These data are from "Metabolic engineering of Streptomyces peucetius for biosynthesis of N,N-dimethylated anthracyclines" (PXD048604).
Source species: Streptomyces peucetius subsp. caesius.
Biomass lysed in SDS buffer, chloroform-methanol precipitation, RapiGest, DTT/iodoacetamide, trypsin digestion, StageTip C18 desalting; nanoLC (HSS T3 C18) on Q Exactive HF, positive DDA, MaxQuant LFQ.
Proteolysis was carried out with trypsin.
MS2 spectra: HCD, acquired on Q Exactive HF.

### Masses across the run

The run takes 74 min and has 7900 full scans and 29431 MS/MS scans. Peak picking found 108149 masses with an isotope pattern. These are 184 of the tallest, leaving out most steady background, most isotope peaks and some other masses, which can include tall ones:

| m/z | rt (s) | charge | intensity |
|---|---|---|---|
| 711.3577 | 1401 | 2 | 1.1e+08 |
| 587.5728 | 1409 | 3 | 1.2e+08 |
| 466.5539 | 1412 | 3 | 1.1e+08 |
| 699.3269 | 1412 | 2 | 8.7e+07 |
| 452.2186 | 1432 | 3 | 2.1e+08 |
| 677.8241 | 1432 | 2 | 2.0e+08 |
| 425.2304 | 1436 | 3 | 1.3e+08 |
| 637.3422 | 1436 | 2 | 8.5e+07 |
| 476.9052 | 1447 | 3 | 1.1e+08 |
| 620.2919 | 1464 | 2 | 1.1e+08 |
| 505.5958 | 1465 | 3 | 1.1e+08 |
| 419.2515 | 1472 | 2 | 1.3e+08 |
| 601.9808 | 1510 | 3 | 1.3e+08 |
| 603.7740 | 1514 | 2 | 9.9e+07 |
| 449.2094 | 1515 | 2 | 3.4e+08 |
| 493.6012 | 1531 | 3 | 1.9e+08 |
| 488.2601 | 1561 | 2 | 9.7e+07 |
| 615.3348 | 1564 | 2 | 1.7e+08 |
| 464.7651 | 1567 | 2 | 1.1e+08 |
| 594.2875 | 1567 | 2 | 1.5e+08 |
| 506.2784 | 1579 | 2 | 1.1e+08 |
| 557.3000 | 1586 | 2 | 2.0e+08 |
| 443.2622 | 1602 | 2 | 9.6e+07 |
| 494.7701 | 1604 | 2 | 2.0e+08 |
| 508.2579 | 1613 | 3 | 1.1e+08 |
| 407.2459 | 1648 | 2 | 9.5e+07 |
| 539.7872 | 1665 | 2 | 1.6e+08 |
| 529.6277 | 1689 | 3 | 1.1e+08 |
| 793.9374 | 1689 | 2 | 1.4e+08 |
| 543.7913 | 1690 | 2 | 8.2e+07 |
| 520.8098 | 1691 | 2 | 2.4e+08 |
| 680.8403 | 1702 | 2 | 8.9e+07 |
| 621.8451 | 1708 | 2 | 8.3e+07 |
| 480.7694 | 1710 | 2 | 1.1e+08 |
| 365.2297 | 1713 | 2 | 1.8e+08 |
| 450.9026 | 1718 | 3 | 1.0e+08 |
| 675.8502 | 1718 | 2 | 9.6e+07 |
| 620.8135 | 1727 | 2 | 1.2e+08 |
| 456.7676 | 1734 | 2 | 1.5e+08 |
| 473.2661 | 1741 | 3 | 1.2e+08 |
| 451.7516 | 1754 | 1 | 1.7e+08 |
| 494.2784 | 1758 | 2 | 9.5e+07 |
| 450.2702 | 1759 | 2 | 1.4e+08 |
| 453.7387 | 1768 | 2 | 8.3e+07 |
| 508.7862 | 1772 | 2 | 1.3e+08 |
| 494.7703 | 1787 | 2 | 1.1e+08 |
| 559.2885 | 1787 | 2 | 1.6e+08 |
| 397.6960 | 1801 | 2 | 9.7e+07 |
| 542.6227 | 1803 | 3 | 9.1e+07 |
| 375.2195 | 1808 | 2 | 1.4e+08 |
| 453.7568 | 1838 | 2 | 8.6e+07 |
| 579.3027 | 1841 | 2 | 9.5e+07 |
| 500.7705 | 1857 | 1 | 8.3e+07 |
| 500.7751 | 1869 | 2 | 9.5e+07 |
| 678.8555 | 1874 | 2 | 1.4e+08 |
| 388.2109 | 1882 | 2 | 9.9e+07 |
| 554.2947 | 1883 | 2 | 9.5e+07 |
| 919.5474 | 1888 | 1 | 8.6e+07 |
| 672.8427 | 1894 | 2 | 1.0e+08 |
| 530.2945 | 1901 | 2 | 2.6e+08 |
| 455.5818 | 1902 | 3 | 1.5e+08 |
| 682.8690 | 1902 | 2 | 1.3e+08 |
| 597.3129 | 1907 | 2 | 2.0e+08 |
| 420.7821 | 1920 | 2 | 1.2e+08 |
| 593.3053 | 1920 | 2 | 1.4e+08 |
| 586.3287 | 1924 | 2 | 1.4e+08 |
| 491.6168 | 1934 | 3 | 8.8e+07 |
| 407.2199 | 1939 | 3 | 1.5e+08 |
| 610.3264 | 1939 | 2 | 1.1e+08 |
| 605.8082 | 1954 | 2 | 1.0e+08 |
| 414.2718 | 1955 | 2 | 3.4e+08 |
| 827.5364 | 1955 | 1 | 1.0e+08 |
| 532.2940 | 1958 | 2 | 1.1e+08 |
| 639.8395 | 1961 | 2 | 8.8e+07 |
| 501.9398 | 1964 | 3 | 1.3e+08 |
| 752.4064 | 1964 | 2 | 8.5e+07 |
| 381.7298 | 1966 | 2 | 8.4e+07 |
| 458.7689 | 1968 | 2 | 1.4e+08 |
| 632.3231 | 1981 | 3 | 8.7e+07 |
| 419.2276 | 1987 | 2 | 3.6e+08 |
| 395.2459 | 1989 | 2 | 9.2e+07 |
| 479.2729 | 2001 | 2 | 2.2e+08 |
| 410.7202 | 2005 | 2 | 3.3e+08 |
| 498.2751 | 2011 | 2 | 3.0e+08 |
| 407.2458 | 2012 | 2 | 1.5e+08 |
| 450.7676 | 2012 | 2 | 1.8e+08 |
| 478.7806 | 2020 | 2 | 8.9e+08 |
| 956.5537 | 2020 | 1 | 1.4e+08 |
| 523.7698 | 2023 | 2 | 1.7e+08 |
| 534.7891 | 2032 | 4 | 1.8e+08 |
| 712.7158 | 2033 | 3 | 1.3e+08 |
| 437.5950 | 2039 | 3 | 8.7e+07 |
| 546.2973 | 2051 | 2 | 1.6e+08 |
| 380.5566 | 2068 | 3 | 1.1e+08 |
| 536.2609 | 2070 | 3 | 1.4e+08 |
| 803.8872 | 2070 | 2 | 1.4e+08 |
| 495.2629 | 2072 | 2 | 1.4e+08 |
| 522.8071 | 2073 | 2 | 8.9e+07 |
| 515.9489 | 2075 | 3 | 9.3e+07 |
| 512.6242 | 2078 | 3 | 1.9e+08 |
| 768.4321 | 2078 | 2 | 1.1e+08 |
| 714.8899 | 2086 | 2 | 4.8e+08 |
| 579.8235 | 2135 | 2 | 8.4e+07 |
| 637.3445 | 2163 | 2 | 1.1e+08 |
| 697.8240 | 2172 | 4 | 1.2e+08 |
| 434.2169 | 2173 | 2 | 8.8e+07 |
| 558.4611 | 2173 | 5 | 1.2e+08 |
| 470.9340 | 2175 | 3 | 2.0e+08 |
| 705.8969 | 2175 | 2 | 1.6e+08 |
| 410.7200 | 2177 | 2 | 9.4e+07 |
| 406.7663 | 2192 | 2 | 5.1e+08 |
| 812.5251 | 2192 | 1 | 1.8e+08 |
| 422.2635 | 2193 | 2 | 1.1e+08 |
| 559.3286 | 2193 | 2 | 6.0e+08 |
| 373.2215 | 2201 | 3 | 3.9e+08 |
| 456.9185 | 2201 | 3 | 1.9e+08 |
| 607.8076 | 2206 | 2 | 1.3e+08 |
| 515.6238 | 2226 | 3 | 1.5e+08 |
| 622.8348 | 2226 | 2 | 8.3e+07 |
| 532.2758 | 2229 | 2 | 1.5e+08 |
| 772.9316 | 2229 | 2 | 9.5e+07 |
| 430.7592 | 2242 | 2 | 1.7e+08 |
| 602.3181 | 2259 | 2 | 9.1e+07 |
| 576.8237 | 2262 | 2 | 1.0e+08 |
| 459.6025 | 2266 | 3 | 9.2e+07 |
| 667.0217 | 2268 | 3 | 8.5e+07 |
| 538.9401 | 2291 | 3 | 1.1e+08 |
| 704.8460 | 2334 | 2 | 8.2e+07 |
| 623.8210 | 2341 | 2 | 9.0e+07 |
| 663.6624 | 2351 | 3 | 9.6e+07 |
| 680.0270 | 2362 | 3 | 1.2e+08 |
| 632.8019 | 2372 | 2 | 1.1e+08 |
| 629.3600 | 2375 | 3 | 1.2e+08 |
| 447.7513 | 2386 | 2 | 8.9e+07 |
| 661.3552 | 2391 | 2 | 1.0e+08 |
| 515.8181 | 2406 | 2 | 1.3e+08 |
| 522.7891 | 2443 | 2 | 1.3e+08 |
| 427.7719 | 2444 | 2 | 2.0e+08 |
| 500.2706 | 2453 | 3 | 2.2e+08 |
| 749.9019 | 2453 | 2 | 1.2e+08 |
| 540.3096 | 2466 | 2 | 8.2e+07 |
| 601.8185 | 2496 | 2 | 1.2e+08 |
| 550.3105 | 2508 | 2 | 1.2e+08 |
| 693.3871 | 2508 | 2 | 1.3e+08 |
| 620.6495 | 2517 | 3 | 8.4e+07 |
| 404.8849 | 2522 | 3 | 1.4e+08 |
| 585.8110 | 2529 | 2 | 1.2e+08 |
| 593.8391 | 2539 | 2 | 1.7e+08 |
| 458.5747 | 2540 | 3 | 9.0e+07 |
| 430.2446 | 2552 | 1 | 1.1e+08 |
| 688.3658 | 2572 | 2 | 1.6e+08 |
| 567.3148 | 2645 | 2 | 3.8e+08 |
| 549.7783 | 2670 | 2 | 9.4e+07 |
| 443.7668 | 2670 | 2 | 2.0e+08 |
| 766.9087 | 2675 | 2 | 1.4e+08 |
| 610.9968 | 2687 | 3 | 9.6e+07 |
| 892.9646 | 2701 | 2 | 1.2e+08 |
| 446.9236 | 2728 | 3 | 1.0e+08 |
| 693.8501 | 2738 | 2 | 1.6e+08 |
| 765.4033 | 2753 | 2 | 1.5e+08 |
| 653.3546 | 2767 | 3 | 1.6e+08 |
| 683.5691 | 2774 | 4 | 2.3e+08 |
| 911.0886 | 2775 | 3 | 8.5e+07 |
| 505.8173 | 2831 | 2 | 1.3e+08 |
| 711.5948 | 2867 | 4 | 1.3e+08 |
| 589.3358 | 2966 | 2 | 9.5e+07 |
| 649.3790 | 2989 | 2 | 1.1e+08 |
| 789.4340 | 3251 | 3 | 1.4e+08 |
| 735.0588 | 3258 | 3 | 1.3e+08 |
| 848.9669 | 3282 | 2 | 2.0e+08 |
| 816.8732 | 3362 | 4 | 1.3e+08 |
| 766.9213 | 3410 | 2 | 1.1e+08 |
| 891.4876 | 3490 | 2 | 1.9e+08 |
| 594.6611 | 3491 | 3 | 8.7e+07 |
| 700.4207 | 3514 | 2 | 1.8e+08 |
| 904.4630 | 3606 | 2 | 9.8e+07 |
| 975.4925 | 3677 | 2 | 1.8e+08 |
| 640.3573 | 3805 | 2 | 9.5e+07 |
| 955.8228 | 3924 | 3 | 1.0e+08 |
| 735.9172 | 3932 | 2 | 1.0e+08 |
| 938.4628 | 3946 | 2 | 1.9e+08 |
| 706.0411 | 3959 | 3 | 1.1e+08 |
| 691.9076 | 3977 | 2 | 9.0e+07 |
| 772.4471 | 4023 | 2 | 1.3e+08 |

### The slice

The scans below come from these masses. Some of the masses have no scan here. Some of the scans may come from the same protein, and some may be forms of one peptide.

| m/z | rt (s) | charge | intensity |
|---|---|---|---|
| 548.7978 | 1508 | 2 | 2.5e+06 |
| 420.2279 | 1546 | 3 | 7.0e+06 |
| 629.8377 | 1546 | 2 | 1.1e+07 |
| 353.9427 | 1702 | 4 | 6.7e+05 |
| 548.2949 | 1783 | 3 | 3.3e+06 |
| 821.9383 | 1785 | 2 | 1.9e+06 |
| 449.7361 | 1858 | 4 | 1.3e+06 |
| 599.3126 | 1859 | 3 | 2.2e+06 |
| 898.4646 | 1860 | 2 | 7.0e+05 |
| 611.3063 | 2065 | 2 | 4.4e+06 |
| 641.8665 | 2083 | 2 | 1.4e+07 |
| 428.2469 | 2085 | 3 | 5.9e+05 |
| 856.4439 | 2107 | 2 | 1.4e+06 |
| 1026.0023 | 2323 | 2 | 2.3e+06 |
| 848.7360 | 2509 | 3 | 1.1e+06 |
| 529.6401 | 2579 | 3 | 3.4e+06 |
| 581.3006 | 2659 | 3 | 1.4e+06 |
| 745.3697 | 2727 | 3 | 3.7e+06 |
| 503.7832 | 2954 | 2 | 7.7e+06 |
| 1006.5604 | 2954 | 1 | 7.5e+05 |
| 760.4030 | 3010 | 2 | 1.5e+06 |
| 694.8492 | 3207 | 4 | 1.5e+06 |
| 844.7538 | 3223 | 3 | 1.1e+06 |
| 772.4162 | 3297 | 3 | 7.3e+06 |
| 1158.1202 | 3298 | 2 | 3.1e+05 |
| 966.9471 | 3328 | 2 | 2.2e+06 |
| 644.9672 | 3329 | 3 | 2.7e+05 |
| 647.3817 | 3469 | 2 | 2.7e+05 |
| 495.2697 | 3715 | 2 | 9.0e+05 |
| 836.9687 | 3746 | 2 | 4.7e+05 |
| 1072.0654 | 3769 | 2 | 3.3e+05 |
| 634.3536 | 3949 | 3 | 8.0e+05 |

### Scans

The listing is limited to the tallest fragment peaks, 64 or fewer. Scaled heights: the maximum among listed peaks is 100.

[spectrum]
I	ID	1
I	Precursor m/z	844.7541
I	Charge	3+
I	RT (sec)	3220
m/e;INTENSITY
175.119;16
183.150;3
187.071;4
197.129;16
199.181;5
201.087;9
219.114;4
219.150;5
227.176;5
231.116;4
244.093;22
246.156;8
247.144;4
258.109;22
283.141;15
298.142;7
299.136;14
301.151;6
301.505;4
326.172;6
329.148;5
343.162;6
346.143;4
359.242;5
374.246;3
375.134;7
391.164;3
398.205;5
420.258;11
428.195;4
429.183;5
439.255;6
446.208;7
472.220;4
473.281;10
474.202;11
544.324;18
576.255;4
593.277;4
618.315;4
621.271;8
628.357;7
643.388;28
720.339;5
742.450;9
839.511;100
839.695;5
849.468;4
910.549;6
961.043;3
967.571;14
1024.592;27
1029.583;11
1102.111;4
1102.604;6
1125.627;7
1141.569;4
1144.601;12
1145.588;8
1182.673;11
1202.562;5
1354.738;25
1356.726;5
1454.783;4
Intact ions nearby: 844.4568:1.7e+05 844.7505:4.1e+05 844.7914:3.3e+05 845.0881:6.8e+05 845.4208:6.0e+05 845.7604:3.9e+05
Ion assignments: 175.12 y1 | 187.07 int. AD | 197.13 int. PV | 219.15 int. VF-CO | 231.12 int. MV | 244.09 b3 | 246.16 y2 | 247.14 int. VF | 258.11 int. AGE | 283.14 int. GGAP | 346.14 int. DMV | 359.24 y3 | 375.13 b4 | 420.26 y8^2 | 446.21 a5 | 473.28 y4 | 474.20 b5 | 544.32 y5 | 593.28 a6 | 621.27 b6 | 643.39 y6 | 720.34 b7 | 839.51 y8 | 910.55 y9 | 967.57 y10 | 1024.59 y11 | 1454.78 y17
Top hit: GADMVFVTAGEGGGTGTGGAPVVANIAR
Reliability: near certain, 99%

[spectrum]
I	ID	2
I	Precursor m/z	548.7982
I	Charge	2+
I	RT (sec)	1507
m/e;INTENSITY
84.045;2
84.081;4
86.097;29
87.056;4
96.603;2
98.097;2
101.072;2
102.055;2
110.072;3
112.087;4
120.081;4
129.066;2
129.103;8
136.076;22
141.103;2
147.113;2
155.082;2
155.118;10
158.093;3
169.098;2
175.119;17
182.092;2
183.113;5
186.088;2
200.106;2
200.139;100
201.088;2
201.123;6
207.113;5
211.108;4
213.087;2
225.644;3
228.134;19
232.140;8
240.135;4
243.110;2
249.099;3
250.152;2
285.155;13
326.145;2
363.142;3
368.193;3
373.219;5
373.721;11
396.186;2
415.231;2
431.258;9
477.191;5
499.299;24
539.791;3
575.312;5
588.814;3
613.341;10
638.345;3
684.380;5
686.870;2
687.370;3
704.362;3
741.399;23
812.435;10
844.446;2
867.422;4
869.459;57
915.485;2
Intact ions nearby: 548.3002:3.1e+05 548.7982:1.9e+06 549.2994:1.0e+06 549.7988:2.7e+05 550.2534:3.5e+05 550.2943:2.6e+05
Ion assignments: 86.10 imm L/I | 87.06 a1 | 101.07 int. GA-CO | 112.09 imm R-NH3 | 129.07 int. GA | 141.10 int. PA-CO | 158.09 y1-NH3 | 169.10 int. PA | 175.12 y1 | 186.09 int. AN | 200.14 a2 | 228.13 b2 | 232.14 y2 | 243.11 int. GAN | 285.16 b3 | 499.30 y5 | 539.79 p-H2O^2 | 613.34 y6 | 684.38 y7 | 741.40 y8 | 812.44 y9 | 869.46 y10
Top hit: [Carbamidomethyl]-GLGAGANPAVGR
Reliability: toss-up, 60%
Runners-up: other [toss-up, 40%]

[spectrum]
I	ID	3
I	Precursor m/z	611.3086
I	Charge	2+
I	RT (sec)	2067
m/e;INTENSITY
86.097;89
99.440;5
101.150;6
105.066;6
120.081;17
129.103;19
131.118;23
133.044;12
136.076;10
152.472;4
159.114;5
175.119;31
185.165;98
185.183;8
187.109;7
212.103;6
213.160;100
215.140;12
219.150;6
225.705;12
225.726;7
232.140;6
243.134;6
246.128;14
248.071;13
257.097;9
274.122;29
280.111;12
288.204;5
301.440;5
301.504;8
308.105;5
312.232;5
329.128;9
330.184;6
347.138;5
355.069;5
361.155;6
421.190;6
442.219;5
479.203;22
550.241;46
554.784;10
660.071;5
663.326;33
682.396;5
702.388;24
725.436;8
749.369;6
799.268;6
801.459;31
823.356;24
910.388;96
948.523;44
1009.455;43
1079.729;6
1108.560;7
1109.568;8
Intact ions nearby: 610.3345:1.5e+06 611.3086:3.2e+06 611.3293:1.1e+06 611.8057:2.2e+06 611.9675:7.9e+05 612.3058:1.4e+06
Ion assignments: 86.10 imm L/I | 133.04 imm C(cam) | 159.11 int. VS-CO | 175.12 y1 | 185.17 a2 | 187.11 int. VS | 213.16 b2 | 232.14 y2 | 246.13 int. C[Carbamidomethyl]I-CO | 248.07 int. SC[Carbamidomethyl] | 274.12 int. C[Carbamidomethyl]I | 312.23 b3 | 329.13 int. VSC[Carbamidomethyl]-H2O | 347.14 int. VSC[Carbamidomethyl] | 361.16 int. SC[Carbamidomethyl]I | 479.20 y4 | 550.24 y5 | 663.33 y6 | 823.36 y7 | 910.39 y8 | 1009.46 y9
Top hit: VLVSC[Carbamidomethyl]IASC[Carbamidomethyl]GR
Reliability: near certain, 99%

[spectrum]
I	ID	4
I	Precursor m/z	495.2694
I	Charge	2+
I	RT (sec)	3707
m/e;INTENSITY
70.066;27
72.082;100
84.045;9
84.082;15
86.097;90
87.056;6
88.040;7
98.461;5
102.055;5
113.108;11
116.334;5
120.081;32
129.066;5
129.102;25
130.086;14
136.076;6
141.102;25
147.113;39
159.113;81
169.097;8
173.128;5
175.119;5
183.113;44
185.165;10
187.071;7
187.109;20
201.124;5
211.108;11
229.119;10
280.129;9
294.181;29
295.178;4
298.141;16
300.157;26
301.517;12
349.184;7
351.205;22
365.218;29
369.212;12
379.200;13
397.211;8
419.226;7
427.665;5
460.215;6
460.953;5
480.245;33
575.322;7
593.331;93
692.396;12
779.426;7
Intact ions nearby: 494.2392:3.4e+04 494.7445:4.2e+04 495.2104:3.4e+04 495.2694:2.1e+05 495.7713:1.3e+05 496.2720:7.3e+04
Ion assignments: 72.08 imm V | 84.05 a1 | 84.08 imm K-NH3 | 86.10 imm L/I | 88.04 imm D | 120.08 imm F | 129.10 y1-H2O | 130.09 y1-NH3 | 147.11 y1 | 159.11 int. VS-CO | 169.10 int. VS-H2O | 183.11 a2 | 187.07 int. DA | 187.11 int. VS | 201.12 int. LD-CO | 211.11 b2 | 229.12 int. LD | 280.13 b3-H2O | 294.18 y2 | 298.14 b3 | 300.16 int. LDA | 365.22 y3 | 369.21 a4 | 379.20 b4-H2O | 397.21 b4 | 480.25 y4 | 575.32 y5-H2O | 593.33 y5 | 692.40 y6 | 779.43 y7
Top hit: [Gln->pyro-Glu]-QVSVLDAFK
Reliability: near certain, 99%

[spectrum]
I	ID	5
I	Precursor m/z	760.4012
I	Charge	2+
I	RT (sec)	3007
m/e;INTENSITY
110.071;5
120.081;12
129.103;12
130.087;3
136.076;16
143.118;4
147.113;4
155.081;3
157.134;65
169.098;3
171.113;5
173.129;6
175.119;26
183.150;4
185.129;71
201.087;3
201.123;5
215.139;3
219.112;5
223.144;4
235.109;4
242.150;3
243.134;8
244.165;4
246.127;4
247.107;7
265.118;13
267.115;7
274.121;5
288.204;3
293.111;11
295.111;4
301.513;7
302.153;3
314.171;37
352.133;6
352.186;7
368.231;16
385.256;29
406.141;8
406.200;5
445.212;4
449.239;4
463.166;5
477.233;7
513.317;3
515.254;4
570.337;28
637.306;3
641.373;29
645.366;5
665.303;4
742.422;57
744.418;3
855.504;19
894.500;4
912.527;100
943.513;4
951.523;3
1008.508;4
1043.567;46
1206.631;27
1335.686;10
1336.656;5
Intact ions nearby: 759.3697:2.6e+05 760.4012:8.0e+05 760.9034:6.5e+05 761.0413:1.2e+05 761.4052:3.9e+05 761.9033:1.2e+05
Ion assignments: 136.08 imm Y | 143.12 int. GL-CO | 157.13 a2 | 171.11 int. GL | 175.12 y1 | 185.13 b2 | 215.14 int. LT | 243.13 int. LE | 265.12 int. EY-CO | 267.12 int. YM-CO | 288.20 y2 | 293.11 int. EY | 295.11 int. YM | 302.15 int. MGL | 314.17 b3 | 352.13 int. YMG | 368.23 y3-NH3 | 385.26 y3 | 406.20 int. LEY | 449.24 a4 | 477.23 b4 | 513.32 y4 | 570.34 y5 | 637.31 a6 | 641.37 y6 | 665.30 b6 | 742.42 y7 | 855.50 y8 | 912.53 y9 | 1043.57 y10 | 1206.63 y11
Top hit: ALEYMGLTAGQPLR
Reliability: near certain, 99%

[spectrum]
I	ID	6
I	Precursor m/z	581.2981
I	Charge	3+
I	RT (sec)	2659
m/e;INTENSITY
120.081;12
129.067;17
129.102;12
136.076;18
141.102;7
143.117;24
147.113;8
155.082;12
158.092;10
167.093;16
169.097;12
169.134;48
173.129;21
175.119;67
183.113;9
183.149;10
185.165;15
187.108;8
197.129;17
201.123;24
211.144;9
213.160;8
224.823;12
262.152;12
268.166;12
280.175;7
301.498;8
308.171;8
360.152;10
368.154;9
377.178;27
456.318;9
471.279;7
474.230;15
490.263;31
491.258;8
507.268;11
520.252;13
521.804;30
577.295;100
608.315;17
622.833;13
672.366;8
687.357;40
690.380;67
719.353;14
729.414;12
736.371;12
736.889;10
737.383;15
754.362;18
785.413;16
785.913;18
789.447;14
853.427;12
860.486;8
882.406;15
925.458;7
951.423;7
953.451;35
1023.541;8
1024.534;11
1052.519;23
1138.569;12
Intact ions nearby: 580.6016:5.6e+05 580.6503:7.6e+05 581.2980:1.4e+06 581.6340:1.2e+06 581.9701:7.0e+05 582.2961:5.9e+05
Ion assignments: 129.07 b2 | 136.08 imm Y | 141.10 int. AP-CO | 158.09 y1-NH3 | 169.10 int. AP | 173.13 int. IS-CO | 175.12 y1 | 183.11 int. IS-H2O | 183.15 int. PL-CO | 185.17 int. VI-CO | 201.12 int. IS | 211.14 int. PL | 213.16 int. VI | 268.17 int. PLG | 308.17 int. LGH | 360.15 y3-NH3 | 377.18 y3 | 490.26 y4 | 520.25 int. PLGHD | 577.30 y5 | 672.37 y6-H2O | 690.38 y6 | 719.35 b8 | 789.45 y7 | 860.49 y8 | 882.41 b9 | 925.46 a10 | 953.45 b10 | 1023.54 y9 | 1052.52 b11 | 1138.57 y10
Top hit: AGAPLGHDYAVISLSDR
Reliability: very likely, 90%

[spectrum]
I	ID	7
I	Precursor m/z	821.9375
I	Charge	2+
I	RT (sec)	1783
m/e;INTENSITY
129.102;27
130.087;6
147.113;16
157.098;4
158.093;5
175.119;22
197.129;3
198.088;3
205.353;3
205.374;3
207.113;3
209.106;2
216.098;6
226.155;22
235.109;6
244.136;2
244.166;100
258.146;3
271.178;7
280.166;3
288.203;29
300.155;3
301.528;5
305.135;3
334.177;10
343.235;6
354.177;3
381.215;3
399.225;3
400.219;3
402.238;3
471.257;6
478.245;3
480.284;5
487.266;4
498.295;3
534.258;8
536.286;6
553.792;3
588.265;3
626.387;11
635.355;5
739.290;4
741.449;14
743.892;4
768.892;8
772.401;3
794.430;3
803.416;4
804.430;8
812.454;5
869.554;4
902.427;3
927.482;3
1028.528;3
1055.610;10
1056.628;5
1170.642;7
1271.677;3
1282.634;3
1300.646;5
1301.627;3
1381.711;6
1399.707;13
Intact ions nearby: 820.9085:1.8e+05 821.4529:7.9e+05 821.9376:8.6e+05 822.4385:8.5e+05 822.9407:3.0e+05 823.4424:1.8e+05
Ion assignments: 129.10 a2 | 130.09 y1-NH3 | 147.11 y1 | 157.10 b2 | 197.13 int. VP | 198.09 int. TN-H2O | 216.10 int. TN | 226.16 y2-H2O | 244.17 y2 | 258.15 b3 | 343.24 y3 | 354.18 b4-H2O | 399.23 int. PSLT | 498.30 int. PSLTV | 588.27 b6 | 626.39 y6-H2O | 741.45 y7 | 743.89 y14^2 | 772.40 y15^2 | 869.55 y8 | 902.43 b9 | 1055.61 y10 | 1170.64 y11 | 1271.68 y12 | 1282.63 b13-H2O | 1300.65 b13 | 1381.71 b14-H2O | 1399.71 b14
Top hit: VGTNTDGEKPSLTVPK
Reliability: near certain, 99%

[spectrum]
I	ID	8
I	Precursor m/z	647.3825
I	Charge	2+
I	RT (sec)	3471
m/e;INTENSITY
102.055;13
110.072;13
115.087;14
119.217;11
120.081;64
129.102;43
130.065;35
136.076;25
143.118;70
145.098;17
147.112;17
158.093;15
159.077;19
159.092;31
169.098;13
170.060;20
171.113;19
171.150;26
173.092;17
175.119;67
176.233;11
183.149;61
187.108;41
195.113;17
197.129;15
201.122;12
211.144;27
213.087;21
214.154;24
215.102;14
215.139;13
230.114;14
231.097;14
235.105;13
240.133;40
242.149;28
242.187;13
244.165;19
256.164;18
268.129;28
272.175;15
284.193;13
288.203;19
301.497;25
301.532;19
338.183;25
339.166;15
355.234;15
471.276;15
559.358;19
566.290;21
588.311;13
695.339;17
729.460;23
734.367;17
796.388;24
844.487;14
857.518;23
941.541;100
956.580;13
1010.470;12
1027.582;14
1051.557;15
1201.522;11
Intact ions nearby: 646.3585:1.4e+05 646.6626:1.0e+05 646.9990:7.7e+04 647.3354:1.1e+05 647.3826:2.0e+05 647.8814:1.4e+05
Ion assignments: 115.09 a2 | 158.09 y1-NH3 | 175.12 y1 | 240.13 b3 | 288.20 y2 | 471.28 y9^2 | 559.36 y5 | 729.46 y7 | 844.49 y8 | 941.54 y9
Top hit: AAPLPDAVTGLLR
Reliability: very likely, 95%

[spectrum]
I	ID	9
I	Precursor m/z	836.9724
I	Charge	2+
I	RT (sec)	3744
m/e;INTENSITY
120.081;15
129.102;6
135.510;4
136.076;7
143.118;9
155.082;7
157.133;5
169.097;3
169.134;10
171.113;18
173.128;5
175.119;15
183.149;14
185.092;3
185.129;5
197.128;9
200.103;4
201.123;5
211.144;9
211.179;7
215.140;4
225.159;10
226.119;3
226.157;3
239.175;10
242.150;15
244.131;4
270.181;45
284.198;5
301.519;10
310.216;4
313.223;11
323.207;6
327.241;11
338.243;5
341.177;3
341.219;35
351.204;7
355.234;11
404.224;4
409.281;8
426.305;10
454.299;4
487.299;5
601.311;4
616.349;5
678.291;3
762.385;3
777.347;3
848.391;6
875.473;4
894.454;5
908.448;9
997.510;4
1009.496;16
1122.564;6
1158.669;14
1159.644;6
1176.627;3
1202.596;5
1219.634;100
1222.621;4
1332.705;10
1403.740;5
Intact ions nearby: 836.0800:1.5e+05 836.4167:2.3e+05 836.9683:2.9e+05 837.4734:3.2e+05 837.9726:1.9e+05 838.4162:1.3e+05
Ion assignments: 136.08 imm Y | 143.12 a2 | 157.13 int. AL-CO | 171.11 b2 | 175.12 y1 | 183.15 int. LP-CO | 185.13 int. AL | 197.13 int. LT-H2O | 200.10 int. AQ | 211.14 int. LP | 215.14 int. LT | 270.18 b3 | 284.20 int. LVA | 313.22 a4 | 323.21 b4-H2O | 341.22 b4 | 426.31 a5 | 454.30 b5 | 487.30 y4 | 601.31 y10-H2O^2 | 908.45 y7 | 1009.50 y8 | 1202.60 y10-NH3 | 1219.63 y10 | 1332.71 y11
Top hit: GLVALPLTYEELAQR
Reliability: near certain, 99%

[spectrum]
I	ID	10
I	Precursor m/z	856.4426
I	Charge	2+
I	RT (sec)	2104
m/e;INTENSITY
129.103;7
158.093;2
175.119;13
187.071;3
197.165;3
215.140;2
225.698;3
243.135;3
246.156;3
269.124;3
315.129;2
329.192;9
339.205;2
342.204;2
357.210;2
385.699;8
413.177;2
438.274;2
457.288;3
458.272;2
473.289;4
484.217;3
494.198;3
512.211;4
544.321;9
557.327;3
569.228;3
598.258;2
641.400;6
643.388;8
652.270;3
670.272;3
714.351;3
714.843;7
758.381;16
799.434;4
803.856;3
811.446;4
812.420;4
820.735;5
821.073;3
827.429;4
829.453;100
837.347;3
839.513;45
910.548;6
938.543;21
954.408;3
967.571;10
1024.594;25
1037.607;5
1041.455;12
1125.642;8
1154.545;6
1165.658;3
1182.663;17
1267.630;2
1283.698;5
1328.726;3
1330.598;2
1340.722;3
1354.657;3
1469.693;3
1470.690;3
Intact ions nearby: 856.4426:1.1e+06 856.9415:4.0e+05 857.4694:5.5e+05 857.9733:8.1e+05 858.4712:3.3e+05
Compared with scan 1, this peptide measures about 820.37 Da lighter. The peaks in common include scan 1's y2, y4, y5, y6, y8, y9, y10 and y11.
Ion assignments: 158.09 y1-NH3 | 175.12 y1 | 246.16 y2 | 315.13 b4 | 473.29 y4 | 512.21 b7-H2O | 544.32 y5 | 569.23 b8-H2O | 643.39 y6 | 670.27 b9-H2O | 812.42 y19-NH3^2 | 839.51 y8 | 910.55 y9 | 967.57 y10 | 1024.59 y11 | 1125.64 y12 | 1182.66 y13 | 1283.70 y14 | 1340.72 y15
Top hit: AGEGGGTGTGGAPVVANIAR
Reliability: near certain, 99%

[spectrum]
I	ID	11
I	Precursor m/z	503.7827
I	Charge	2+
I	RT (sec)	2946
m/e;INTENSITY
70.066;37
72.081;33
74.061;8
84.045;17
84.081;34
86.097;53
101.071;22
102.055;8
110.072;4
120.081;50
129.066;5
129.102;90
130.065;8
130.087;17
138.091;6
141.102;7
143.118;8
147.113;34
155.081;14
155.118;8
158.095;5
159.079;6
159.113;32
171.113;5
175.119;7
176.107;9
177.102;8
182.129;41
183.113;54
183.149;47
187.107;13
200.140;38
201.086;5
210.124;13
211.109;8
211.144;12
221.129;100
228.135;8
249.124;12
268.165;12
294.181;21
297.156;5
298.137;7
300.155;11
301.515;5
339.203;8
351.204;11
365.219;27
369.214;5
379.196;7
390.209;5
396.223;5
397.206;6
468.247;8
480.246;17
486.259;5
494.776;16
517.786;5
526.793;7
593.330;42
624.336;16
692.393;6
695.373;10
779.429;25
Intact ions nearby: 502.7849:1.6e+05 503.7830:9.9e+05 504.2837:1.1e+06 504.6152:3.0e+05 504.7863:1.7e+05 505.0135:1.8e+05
Compared with scan 4, the neutral mass is about 17.03 Da heavier. The peaks in common include scan 4's y1, y2, y3, y4, y5, y6 and y7. Shifted by that mass: scan 4's b2 to 228.14.
Ion assignments: 72.08 imm V | 84.05 imm Q-NH3 | 84.08 imm K-NH3 | 86.10 imm L/I | 101.07 a1 | 120.08 imm F | 129.10 y1-H2O | 130.09 y1-NH3 | 147.11 y1 | 159.11 int. VS-CO | 187.11 int. VS | 200.14 a2 | 210.12 b2-H2O | 211.11 b2-NH3 | 228.14 b2 | 294.18 y2 | 297.16 b3-H2O | 298.14 b3-NH3 | 300.16 int. LDA | 365.22 y3 | 396.22 b4-H2O | 397.21 b4-NH3 | 480.25 y4 | 494.78 p-H2O^2 | 593.33 y5 | 624.34 b6-H2O | 692.39 y6 | 695.37 b7-H2O | 779.43 y7
Top hit: QVSVLDAFK
Reliability: near certain, 99%

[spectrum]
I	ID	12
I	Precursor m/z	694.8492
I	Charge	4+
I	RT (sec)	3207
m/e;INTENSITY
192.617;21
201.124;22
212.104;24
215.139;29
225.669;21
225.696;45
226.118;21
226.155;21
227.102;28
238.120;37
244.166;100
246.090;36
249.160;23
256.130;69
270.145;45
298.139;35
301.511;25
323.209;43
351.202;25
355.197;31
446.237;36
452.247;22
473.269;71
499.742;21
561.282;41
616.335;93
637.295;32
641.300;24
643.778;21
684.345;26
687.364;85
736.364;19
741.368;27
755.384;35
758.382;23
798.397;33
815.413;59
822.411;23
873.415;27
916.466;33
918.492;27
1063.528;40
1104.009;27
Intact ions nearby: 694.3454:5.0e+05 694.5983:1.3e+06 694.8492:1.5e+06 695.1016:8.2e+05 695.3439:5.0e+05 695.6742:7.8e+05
Ion assignments: none
Top hit: unknown

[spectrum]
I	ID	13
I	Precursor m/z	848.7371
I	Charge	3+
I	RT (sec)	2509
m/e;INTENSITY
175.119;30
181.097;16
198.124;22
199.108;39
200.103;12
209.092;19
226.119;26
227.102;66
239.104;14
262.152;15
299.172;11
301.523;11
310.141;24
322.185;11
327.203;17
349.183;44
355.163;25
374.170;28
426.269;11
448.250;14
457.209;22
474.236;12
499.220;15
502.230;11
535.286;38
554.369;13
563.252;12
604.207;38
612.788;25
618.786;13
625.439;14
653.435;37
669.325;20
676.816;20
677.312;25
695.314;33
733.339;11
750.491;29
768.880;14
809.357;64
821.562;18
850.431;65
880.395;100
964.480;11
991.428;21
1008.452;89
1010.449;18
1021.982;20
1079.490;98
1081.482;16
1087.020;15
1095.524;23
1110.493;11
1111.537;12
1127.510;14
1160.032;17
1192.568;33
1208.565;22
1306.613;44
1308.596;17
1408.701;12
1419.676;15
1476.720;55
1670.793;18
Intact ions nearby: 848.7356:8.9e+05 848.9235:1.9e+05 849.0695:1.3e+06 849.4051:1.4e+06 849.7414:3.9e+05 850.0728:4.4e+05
Ion assignments: 175.12 y1 | 198.12 a2 | 199.11 int. PE-CO | 200.10 int. AQ | 209.09 int. PE-H2O | 226.12 b2 | 227.10 int. PE | 262.15 y2 | 299.17 int. NLA | 349.18 y3 | 355.16 b3 | 374.17 int. PEF | 448.25 y4 | 474.24 a4 | 502.23 b4 | 535.29 y5 | 563.25 b11^2 | 676.82 b13^2 | 677.31 y6-H2O | 695.31 y6 | 768.88 b15^2 | 809.36 y7 | 880.40 y8 | 991.43 y9-NH3 | 1008.45 y9 | 1021.98 y20^2 | 1079.49 y10 | 1087.02 y21-NH3^2 | 1095.52 y21^2 | 1160.03 y22^2 | 1192.57 y11 | 1208.57 y23^2 | 1306.61 y12 | 1476.72 y14 | 1670.79 y16
Top hit: [Carbamidomethyl]-APEFTEAAGHGLNLAQANC[Carbamidomethyl]SVSSR
Reliability: likely, 75%
Runners-up: other [long shot, 25%]

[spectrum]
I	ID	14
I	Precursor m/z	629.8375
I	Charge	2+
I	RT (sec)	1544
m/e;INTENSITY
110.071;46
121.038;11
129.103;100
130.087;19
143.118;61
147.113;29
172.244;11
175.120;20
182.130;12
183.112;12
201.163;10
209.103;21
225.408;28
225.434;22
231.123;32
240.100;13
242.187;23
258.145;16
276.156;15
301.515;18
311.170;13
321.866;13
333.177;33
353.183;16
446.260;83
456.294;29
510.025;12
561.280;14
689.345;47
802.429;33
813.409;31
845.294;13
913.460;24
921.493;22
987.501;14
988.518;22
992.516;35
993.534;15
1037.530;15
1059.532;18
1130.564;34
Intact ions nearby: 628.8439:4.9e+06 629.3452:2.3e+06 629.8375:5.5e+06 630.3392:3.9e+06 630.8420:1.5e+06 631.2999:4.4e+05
Ion assignments: 129.10 y1-H2O | 130.09 y1-NH3 | 147.11 y1 | 182.13 b2-H2O | 183.11 b2-NH3 | 258.15 y2-H2O | 276.16 y2 | 311.17 b3-H2O | 333.18 y3 | 446.26 y4 | 561.28 y5 | 689.35 y7 | 802.43 y8 | 813.41 b8 | 913.46 y9-NH3 | 1059.53 y10 | 1130.56 y11
Top hit: KAEQLGADLGEK
Reliability: near certain, 99%

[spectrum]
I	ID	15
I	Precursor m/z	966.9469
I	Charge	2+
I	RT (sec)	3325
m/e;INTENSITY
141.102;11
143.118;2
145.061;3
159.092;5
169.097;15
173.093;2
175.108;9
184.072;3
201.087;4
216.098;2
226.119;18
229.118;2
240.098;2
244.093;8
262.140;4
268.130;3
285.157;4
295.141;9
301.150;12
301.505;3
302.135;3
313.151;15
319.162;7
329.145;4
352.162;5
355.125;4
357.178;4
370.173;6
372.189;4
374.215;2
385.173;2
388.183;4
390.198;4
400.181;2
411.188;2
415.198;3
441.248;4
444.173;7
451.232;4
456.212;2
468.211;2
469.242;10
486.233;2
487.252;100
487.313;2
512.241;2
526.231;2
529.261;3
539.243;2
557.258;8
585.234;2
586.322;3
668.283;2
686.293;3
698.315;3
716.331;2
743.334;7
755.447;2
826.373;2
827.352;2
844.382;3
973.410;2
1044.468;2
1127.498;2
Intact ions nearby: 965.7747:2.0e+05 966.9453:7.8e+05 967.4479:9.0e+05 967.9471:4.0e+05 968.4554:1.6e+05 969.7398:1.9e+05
Ion assignments: 141.10 int. PA-CO | 145.06 int. GS | 159.09 imm W | 169.10 int. PA | 173.09 a2 | 175.11 y2 | 201.09 b2 | 216.10 int. AGS | 226.12 int. PAG | 229.12 int. DL | 244.09 int. QD | 262.14 y3 | 301.15 a3 | 302.14 int. TEA | 313.15 int. PAGS | 319.16 y4 | 329.15 b3 | 357.18 int. QDL | 370.17 int. PAGSG | 372.19 y5-H2O | 390.20 y5 | 415.20 int. DLW | 444.17 b4 | 469.24 y6-H2O | 487.25 y6 | 529.26 a5 | 539.24 b5-H2O | 557.26 b5 | 586.32 y7 | 743.33 b6 | 826.37 b7-H2O | 827.35 b7-NH3 | 844.38 b7 | 1044.47 b9 | 1127.50 b10-H2O
Top hit: AEQDLWTEATDSVPAGSGV
Reliability: near certain, 99%

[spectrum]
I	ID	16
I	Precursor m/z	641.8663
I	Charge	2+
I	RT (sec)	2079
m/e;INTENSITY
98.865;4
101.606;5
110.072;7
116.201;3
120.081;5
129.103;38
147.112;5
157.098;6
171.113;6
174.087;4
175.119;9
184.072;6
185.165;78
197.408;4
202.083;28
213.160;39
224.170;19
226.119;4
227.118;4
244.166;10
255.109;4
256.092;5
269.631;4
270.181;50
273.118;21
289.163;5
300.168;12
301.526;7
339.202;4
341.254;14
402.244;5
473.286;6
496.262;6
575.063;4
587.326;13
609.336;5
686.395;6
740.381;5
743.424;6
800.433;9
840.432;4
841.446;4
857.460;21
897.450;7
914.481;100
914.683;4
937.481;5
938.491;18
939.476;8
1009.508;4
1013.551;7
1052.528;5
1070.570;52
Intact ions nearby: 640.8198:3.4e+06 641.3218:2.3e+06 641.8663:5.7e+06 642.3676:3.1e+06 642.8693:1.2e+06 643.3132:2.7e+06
Ion assignments: 129.10 int. GV-CO | 157.10 int. GV | 171.11 int. IG | 175.12 y1 | 185.17 a2 | 213.16 b2 | 270.18 b3 | 289.16 y2 | 402.24 y3 | 473.29 y4 | 587.33 y5 | 686.40 y6 | 743.42 y7 | 800.43 y8 | 840.43 y9-NH3 | 857.46 y9 | 897.45 y10-NH3 | 914.48 y10 | 1013.55 y11 | 1070.57 y12
Top hit: VIGVGGGGVNAINR
Reliability: near certain, 99%

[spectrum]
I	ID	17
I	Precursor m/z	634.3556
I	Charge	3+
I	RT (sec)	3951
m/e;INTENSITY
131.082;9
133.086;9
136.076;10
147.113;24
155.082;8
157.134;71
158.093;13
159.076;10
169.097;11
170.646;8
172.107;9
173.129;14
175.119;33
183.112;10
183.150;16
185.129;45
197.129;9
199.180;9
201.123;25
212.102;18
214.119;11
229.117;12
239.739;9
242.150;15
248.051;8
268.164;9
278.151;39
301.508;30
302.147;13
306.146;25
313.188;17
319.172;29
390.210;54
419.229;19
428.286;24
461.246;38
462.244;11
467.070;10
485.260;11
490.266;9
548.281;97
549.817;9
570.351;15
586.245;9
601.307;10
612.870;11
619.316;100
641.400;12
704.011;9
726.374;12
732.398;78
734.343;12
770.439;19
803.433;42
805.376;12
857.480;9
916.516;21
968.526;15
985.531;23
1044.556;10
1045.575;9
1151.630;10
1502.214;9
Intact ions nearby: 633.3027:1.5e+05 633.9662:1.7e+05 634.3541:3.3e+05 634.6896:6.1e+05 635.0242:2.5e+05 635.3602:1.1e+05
Ion assignments: 131.08 int. GT-CO | 157.13 int. AI-CO | 158.09 y1-NH3 | 159.08 int. GT | 173.13 int. TV-CO | 175.12 y1 | 183.11 int. TV-H2O | 185.13 int. AI | 201.12 int. TV | 214.12 b3 | 242.15 int. IQ | 302.15 y3-NH3 | 313.19 int. AIQ | 319.17 y3 | 390.21 y4 | 461.25 y5 | 548.28 y6 | 601.31 y7-H2O | 619.32 y7 | 726.37 b9-H2O | 732.40 y8 | 803.43 y9 | 857.48 b10 | 916.52 y10 | 985.53 b11
Top hit: GGVGTTVTAIQLALASAASGR
Reliability: near certain, 99%

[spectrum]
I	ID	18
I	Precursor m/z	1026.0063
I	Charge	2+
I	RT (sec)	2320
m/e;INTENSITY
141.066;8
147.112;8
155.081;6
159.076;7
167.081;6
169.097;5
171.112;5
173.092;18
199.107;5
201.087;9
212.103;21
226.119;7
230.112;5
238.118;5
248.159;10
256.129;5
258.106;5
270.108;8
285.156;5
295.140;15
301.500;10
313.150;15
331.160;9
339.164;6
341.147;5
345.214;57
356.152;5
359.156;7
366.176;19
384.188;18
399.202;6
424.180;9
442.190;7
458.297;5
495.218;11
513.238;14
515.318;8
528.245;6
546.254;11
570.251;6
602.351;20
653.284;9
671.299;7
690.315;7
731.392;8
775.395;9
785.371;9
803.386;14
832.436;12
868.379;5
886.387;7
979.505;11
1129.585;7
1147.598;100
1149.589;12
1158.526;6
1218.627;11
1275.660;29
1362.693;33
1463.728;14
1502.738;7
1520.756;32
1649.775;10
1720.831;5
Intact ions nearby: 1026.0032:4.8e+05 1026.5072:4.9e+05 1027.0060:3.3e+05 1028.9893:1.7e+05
Ion assignments: 141.07 b2-H2O | 147.11 y1 | 155.08 int. TA-H2O | 159.08 b2 | 169.10 int. AP | 171.11 int. GL | 173.09 int. TA | 199.11 int. PT | 201.09 int. AE | 212.10 b3-H2O | 226.12 int. GAP | 230.11 b3 | 248.16 y2 | 258.11 int. AEG | 313.15 b4-H2O | 331.16 b4 | 345.21 y3 | 359.16 int. TAEG | 384.19 b5-H2O | 458.30 y4 | 513.24 b6-H2O | 515.32 y5 | 546.25 int. PAFTE | 570.25 b7-H2O | 602.35 y6 | 671.30 b8-H2O | 731.39 y7 | 832.44 y8 | 886.39 b11-H2O | 979.51 y9 | 1129.59 y11-H2O | 1147.60 y11 | 1218.63 y12 | 1275.66 y13 | 1362.69 y14 | 1463.73 y15 | 1502.74 y16-H2O | 1520.76 y16 | 1649.78 y17 | 1720.83 y18
Top hit: GTATAEGTSGAPAFTESGLPTK
Reliability: near certain, 99%

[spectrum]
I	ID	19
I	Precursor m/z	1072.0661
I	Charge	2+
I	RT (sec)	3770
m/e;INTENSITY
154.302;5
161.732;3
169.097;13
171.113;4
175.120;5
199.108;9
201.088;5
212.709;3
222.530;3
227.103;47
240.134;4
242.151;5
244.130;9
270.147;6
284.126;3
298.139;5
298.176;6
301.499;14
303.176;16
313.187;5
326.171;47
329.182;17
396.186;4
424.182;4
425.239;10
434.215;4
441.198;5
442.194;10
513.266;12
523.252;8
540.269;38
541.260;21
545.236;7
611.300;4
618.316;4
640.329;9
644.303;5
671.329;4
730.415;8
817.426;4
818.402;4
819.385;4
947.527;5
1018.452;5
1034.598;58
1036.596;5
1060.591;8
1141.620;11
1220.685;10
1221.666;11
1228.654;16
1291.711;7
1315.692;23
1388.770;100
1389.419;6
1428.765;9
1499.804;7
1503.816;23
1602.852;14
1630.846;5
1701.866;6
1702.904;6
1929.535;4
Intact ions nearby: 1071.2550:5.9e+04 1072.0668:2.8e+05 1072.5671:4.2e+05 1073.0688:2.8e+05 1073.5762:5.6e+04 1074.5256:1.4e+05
Ion assignments: 171.11 b2 | 175.12 y1 | 242.15 b3 | 303.18 y3 | 313.19 b4 | 513.27 b6 | 618.32 y6 | 644.30 b7 | 818.40 y8 | 1141.62 y11 | 1228.65 y12 | 1315.69 y13 | 1428.77 y14 | 1499.80 y15 | 1630.85 y16
Top hit: AVAAAEMAISSPLLEASIDGAR
Reliability: very likely, 90%
Probable second peptide in the scan: SGAPEVVDPAWPLRPELPAAA, 2+, precursor 1072.06. Ions: 329.18 y4 | 442.19 b5 | 541.26 b6 | 640.33 b7 | 1034.60 y10 | 1220.69 y11 | 1291.71 y12 | 1388.77 y13 | 1602.85 y15 | 1701.87 b16

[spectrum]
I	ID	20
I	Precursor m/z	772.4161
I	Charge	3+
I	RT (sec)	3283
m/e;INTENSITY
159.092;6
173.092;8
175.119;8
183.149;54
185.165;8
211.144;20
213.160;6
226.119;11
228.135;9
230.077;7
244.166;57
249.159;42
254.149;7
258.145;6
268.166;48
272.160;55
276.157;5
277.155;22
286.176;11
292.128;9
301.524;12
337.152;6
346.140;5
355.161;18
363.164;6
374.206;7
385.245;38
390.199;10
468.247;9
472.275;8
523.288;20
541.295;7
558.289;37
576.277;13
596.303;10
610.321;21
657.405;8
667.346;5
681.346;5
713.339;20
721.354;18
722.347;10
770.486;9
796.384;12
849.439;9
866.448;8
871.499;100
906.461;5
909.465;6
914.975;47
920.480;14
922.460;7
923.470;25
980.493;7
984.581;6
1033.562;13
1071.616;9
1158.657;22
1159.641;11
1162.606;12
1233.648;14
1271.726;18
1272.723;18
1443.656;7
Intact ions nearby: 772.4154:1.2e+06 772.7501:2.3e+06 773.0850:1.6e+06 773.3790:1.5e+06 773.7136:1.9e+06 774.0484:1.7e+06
Ion assignments: 226.12 int. PGA | 249.16 a2 | 258.15 y2-H2O | 268.17 int. LPG | 276.16 y2 | 277.16 b2 | 355.16 int. PGAE | 374.21 b3 | 468.25 int. PGAEL | 558.29 y5 | 596.30 int. PGAELQ | 681.35 y12^2 | 721.35 y6 | 849.44 y7 | 866.45 y16^2 | 906.46 y17-NH3^2 | 914.98 y17^2 | 920.48 y8 | 1033.56 y9 | 1162.61 y10 | 1233.65 y11
Top hit: LYPLPGAELQAEIAKYPNAEK
Reliability: near certain, 99%

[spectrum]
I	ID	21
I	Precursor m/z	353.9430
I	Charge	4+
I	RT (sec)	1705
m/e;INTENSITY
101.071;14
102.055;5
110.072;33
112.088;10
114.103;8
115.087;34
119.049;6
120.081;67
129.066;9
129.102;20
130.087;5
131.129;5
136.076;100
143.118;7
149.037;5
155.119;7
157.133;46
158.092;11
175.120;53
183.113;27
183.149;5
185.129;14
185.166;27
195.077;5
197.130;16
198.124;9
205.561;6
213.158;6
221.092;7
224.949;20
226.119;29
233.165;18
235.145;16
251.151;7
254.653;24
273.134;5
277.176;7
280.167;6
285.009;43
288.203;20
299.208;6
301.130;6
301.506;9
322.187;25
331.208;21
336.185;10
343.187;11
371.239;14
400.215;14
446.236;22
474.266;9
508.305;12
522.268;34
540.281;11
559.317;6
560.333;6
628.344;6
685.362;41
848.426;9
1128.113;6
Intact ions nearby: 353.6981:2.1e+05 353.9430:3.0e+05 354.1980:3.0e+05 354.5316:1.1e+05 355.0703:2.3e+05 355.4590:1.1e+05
Ion assignments: 101.07 imm Q | 112.09 imm R-NH3 | 158.09 y1-NH3 | 175.12 y1 | 288.20 y2 | 343.19 y7^2 | 628.34 y6 | 685.36 y7
Top hit: SQTAVLAGGPADGLR
Reliability: long shot, 35%
Runners-up: other [likely, 65%]

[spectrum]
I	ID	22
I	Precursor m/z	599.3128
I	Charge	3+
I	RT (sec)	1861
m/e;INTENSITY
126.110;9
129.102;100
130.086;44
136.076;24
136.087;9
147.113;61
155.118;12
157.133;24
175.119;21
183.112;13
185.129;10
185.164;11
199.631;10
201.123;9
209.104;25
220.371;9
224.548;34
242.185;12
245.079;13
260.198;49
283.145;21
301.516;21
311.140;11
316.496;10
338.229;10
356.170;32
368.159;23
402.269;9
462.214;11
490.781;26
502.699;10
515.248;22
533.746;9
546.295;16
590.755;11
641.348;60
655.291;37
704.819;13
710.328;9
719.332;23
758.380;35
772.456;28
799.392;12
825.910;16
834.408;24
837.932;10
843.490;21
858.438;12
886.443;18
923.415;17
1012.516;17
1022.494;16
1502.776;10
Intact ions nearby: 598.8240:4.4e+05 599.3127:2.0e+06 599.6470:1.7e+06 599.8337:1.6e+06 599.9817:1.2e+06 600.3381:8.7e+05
Ion assignments: 129.10 y1-H2O | 130.09 y1-NH3 | 147.11 y1 | 183.11 b2-NH3 | 242.19 y2-H2O | 260.20 y2 | 515.25 b5 | 533.75 b9^2 | 641.35 y10^2 | 710.33 b12-H2O^2 | 719.33 b12^2 | 825.91 y14-NH3^2 | 834.41 y14^2
Top hit: KAAEDHREEIEEVLK
Reliability: very likely, 90%

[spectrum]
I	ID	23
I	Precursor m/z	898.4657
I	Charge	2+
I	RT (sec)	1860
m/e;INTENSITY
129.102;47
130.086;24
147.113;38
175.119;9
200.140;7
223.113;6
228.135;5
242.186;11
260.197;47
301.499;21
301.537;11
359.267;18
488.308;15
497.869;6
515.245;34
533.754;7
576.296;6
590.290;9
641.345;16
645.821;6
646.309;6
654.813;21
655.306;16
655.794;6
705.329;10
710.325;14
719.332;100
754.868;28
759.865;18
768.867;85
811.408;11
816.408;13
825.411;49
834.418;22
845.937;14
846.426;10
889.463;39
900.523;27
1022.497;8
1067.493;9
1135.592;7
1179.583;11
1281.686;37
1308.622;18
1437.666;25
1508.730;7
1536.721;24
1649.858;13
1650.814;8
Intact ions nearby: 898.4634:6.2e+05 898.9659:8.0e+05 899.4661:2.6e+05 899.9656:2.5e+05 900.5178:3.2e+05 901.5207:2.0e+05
Same neutral mass as scan 22, at another charge and at about the same time. Shared peaks include scan 22's b5, b9^2, b12^2, y1, y2, y10^2 and y14^2.
Ion assignments: 129.10 y1-H2O | 130.09 y1-NH3 | 147.11 y1 | 200.14 b2 | 242.19 y2-H2O | 260.20 y2 | 359.27 y3 | 488.31 y4 | 515.25 b5 | 533.75 b9^2 | 590.29 b10^2 | 641.35 y10^2 | 646.31 b11-NH3^2 | 654.81 b11^2 | 710.33 b12-H2O^2 | 719.33 b12^2 | 754.87 y12-NH3^2 | 759.87 b13-H2O^2 | 768.87 b13^2 | 816.41 b14-H2O^2 | 825.41 b14^2 | 834.42 y14^2 | 889.46 p-H2O^2 | 1179.58 b10 | 1281.69 y10 | 1308.62 b11 | 1437.67 b12 | 1508.73 y12-NH3 | 1536.72 b13 | 1650.81 y14-NH3
Top hit: KAAEDHREEIEEVLK
Reliability: near certain, 99%

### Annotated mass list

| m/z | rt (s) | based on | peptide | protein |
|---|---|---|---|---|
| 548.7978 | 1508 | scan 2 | [Carbamidomethyl]-GLGAGANPAVGR (uncertain) | ftsZ, if the peptide is right |
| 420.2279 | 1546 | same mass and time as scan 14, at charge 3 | KAEQLGADLGEK | - |
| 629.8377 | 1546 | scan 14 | KAEQLGADLGEK | - |
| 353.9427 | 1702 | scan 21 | SQTAVLAGGPADGLR (only a guess) | - |
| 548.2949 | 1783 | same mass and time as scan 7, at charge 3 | VGTNTDGEKPSLTVPK | - |
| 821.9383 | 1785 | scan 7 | VGTNTDGEKPSLTVPK | - |
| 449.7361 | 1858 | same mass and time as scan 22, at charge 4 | KAAEDHREEIEEVLK | ftsZ |
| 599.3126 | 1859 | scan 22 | KAAEDHREEIEEVLK | ftsZ |
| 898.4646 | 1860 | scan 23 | KAAEDHREEIEEVLK | ftsZ |
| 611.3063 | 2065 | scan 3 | VLVSC[Carbamidomethyl]IASC[Carbamidomethyl]GR | - |
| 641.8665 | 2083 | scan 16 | VIGVGGGGVNAINR | ftsZ |
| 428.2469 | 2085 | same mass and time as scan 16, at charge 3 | VIGVGGGGVNAINR | ftsZ |
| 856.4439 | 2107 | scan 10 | AGEGGGTGTGGAPVVANIAR | ftsZ |
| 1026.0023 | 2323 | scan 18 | GTATAEGTSGAPAFTESGLPTK | - |
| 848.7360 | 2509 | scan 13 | [Carbamidomethyl]-APEFTEAAGHGLNLAQANC[Carbamidomethyl]SVSSR (uncertain) | - |
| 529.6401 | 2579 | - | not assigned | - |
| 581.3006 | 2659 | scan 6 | AGAPLGHDYAVISLSDR | - |
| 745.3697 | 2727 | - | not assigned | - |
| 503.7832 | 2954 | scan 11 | QVSVLDAFK | ftsZ |
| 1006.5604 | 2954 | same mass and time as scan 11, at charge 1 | QVSVLDAFK | ftsZ |
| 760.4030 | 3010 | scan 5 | ALEYMGLTAGQPLR | - |
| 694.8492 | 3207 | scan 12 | not assigned | - |
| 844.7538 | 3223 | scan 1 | GADMVFVTAGEGGGTGTGGAPVVANIAR | ftsZ |
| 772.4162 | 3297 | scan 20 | LYPLPGAELQAEIAKYPNAEK | - |
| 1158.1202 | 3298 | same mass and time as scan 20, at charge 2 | LYPLPGAELQAEIAKYPNAEK | - |
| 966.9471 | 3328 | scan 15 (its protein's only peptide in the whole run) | AEQDLWTEATDSVPAGSGV | DLW-39 family protein (A0ABY6IC43) (rests on one peptide) |
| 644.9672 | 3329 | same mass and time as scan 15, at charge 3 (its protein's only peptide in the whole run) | AEQDLWTEATDSVPAGSGV | DLW-39 family protein (A0ABY6IC43) (rests on one peptide) |
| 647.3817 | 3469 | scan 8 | AAPLPDAVTGLLR | - |
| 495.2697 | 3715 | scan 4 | [Gln->pyro-Glu]-QVSVLDAFK | ftsZ |
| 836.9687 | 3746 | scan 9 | GLVALPLTYEELAQR | AAA family ATPase (A0ABY6IAZ2) |
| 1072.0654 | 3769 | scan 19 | AVAAAEMAISSPLLEASIDGAR | ftsZ |
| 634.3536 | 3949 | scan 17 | GGVGTTVTAIQLALASAASGR | AAA family ATPase (A0ABY6IAZ2) |

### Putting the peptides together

- Scans 1, 4, 10, 11, 16, 19, 22 and 23: 6 peptides of Cell division protein FtsZ (ftsZ, A0ABY6I3R2). These scans cover residues 13-26, 77-119, 173-181 and 234-255 of its 404 residues. Scan 2 may belong here too.
- Scans 9 and 17: 2 peptides of AAA family ATPase (OGH68_23470, A0ABY6IAZ2). These scans cover residues 108-122 and 157-177 of its 409 residues.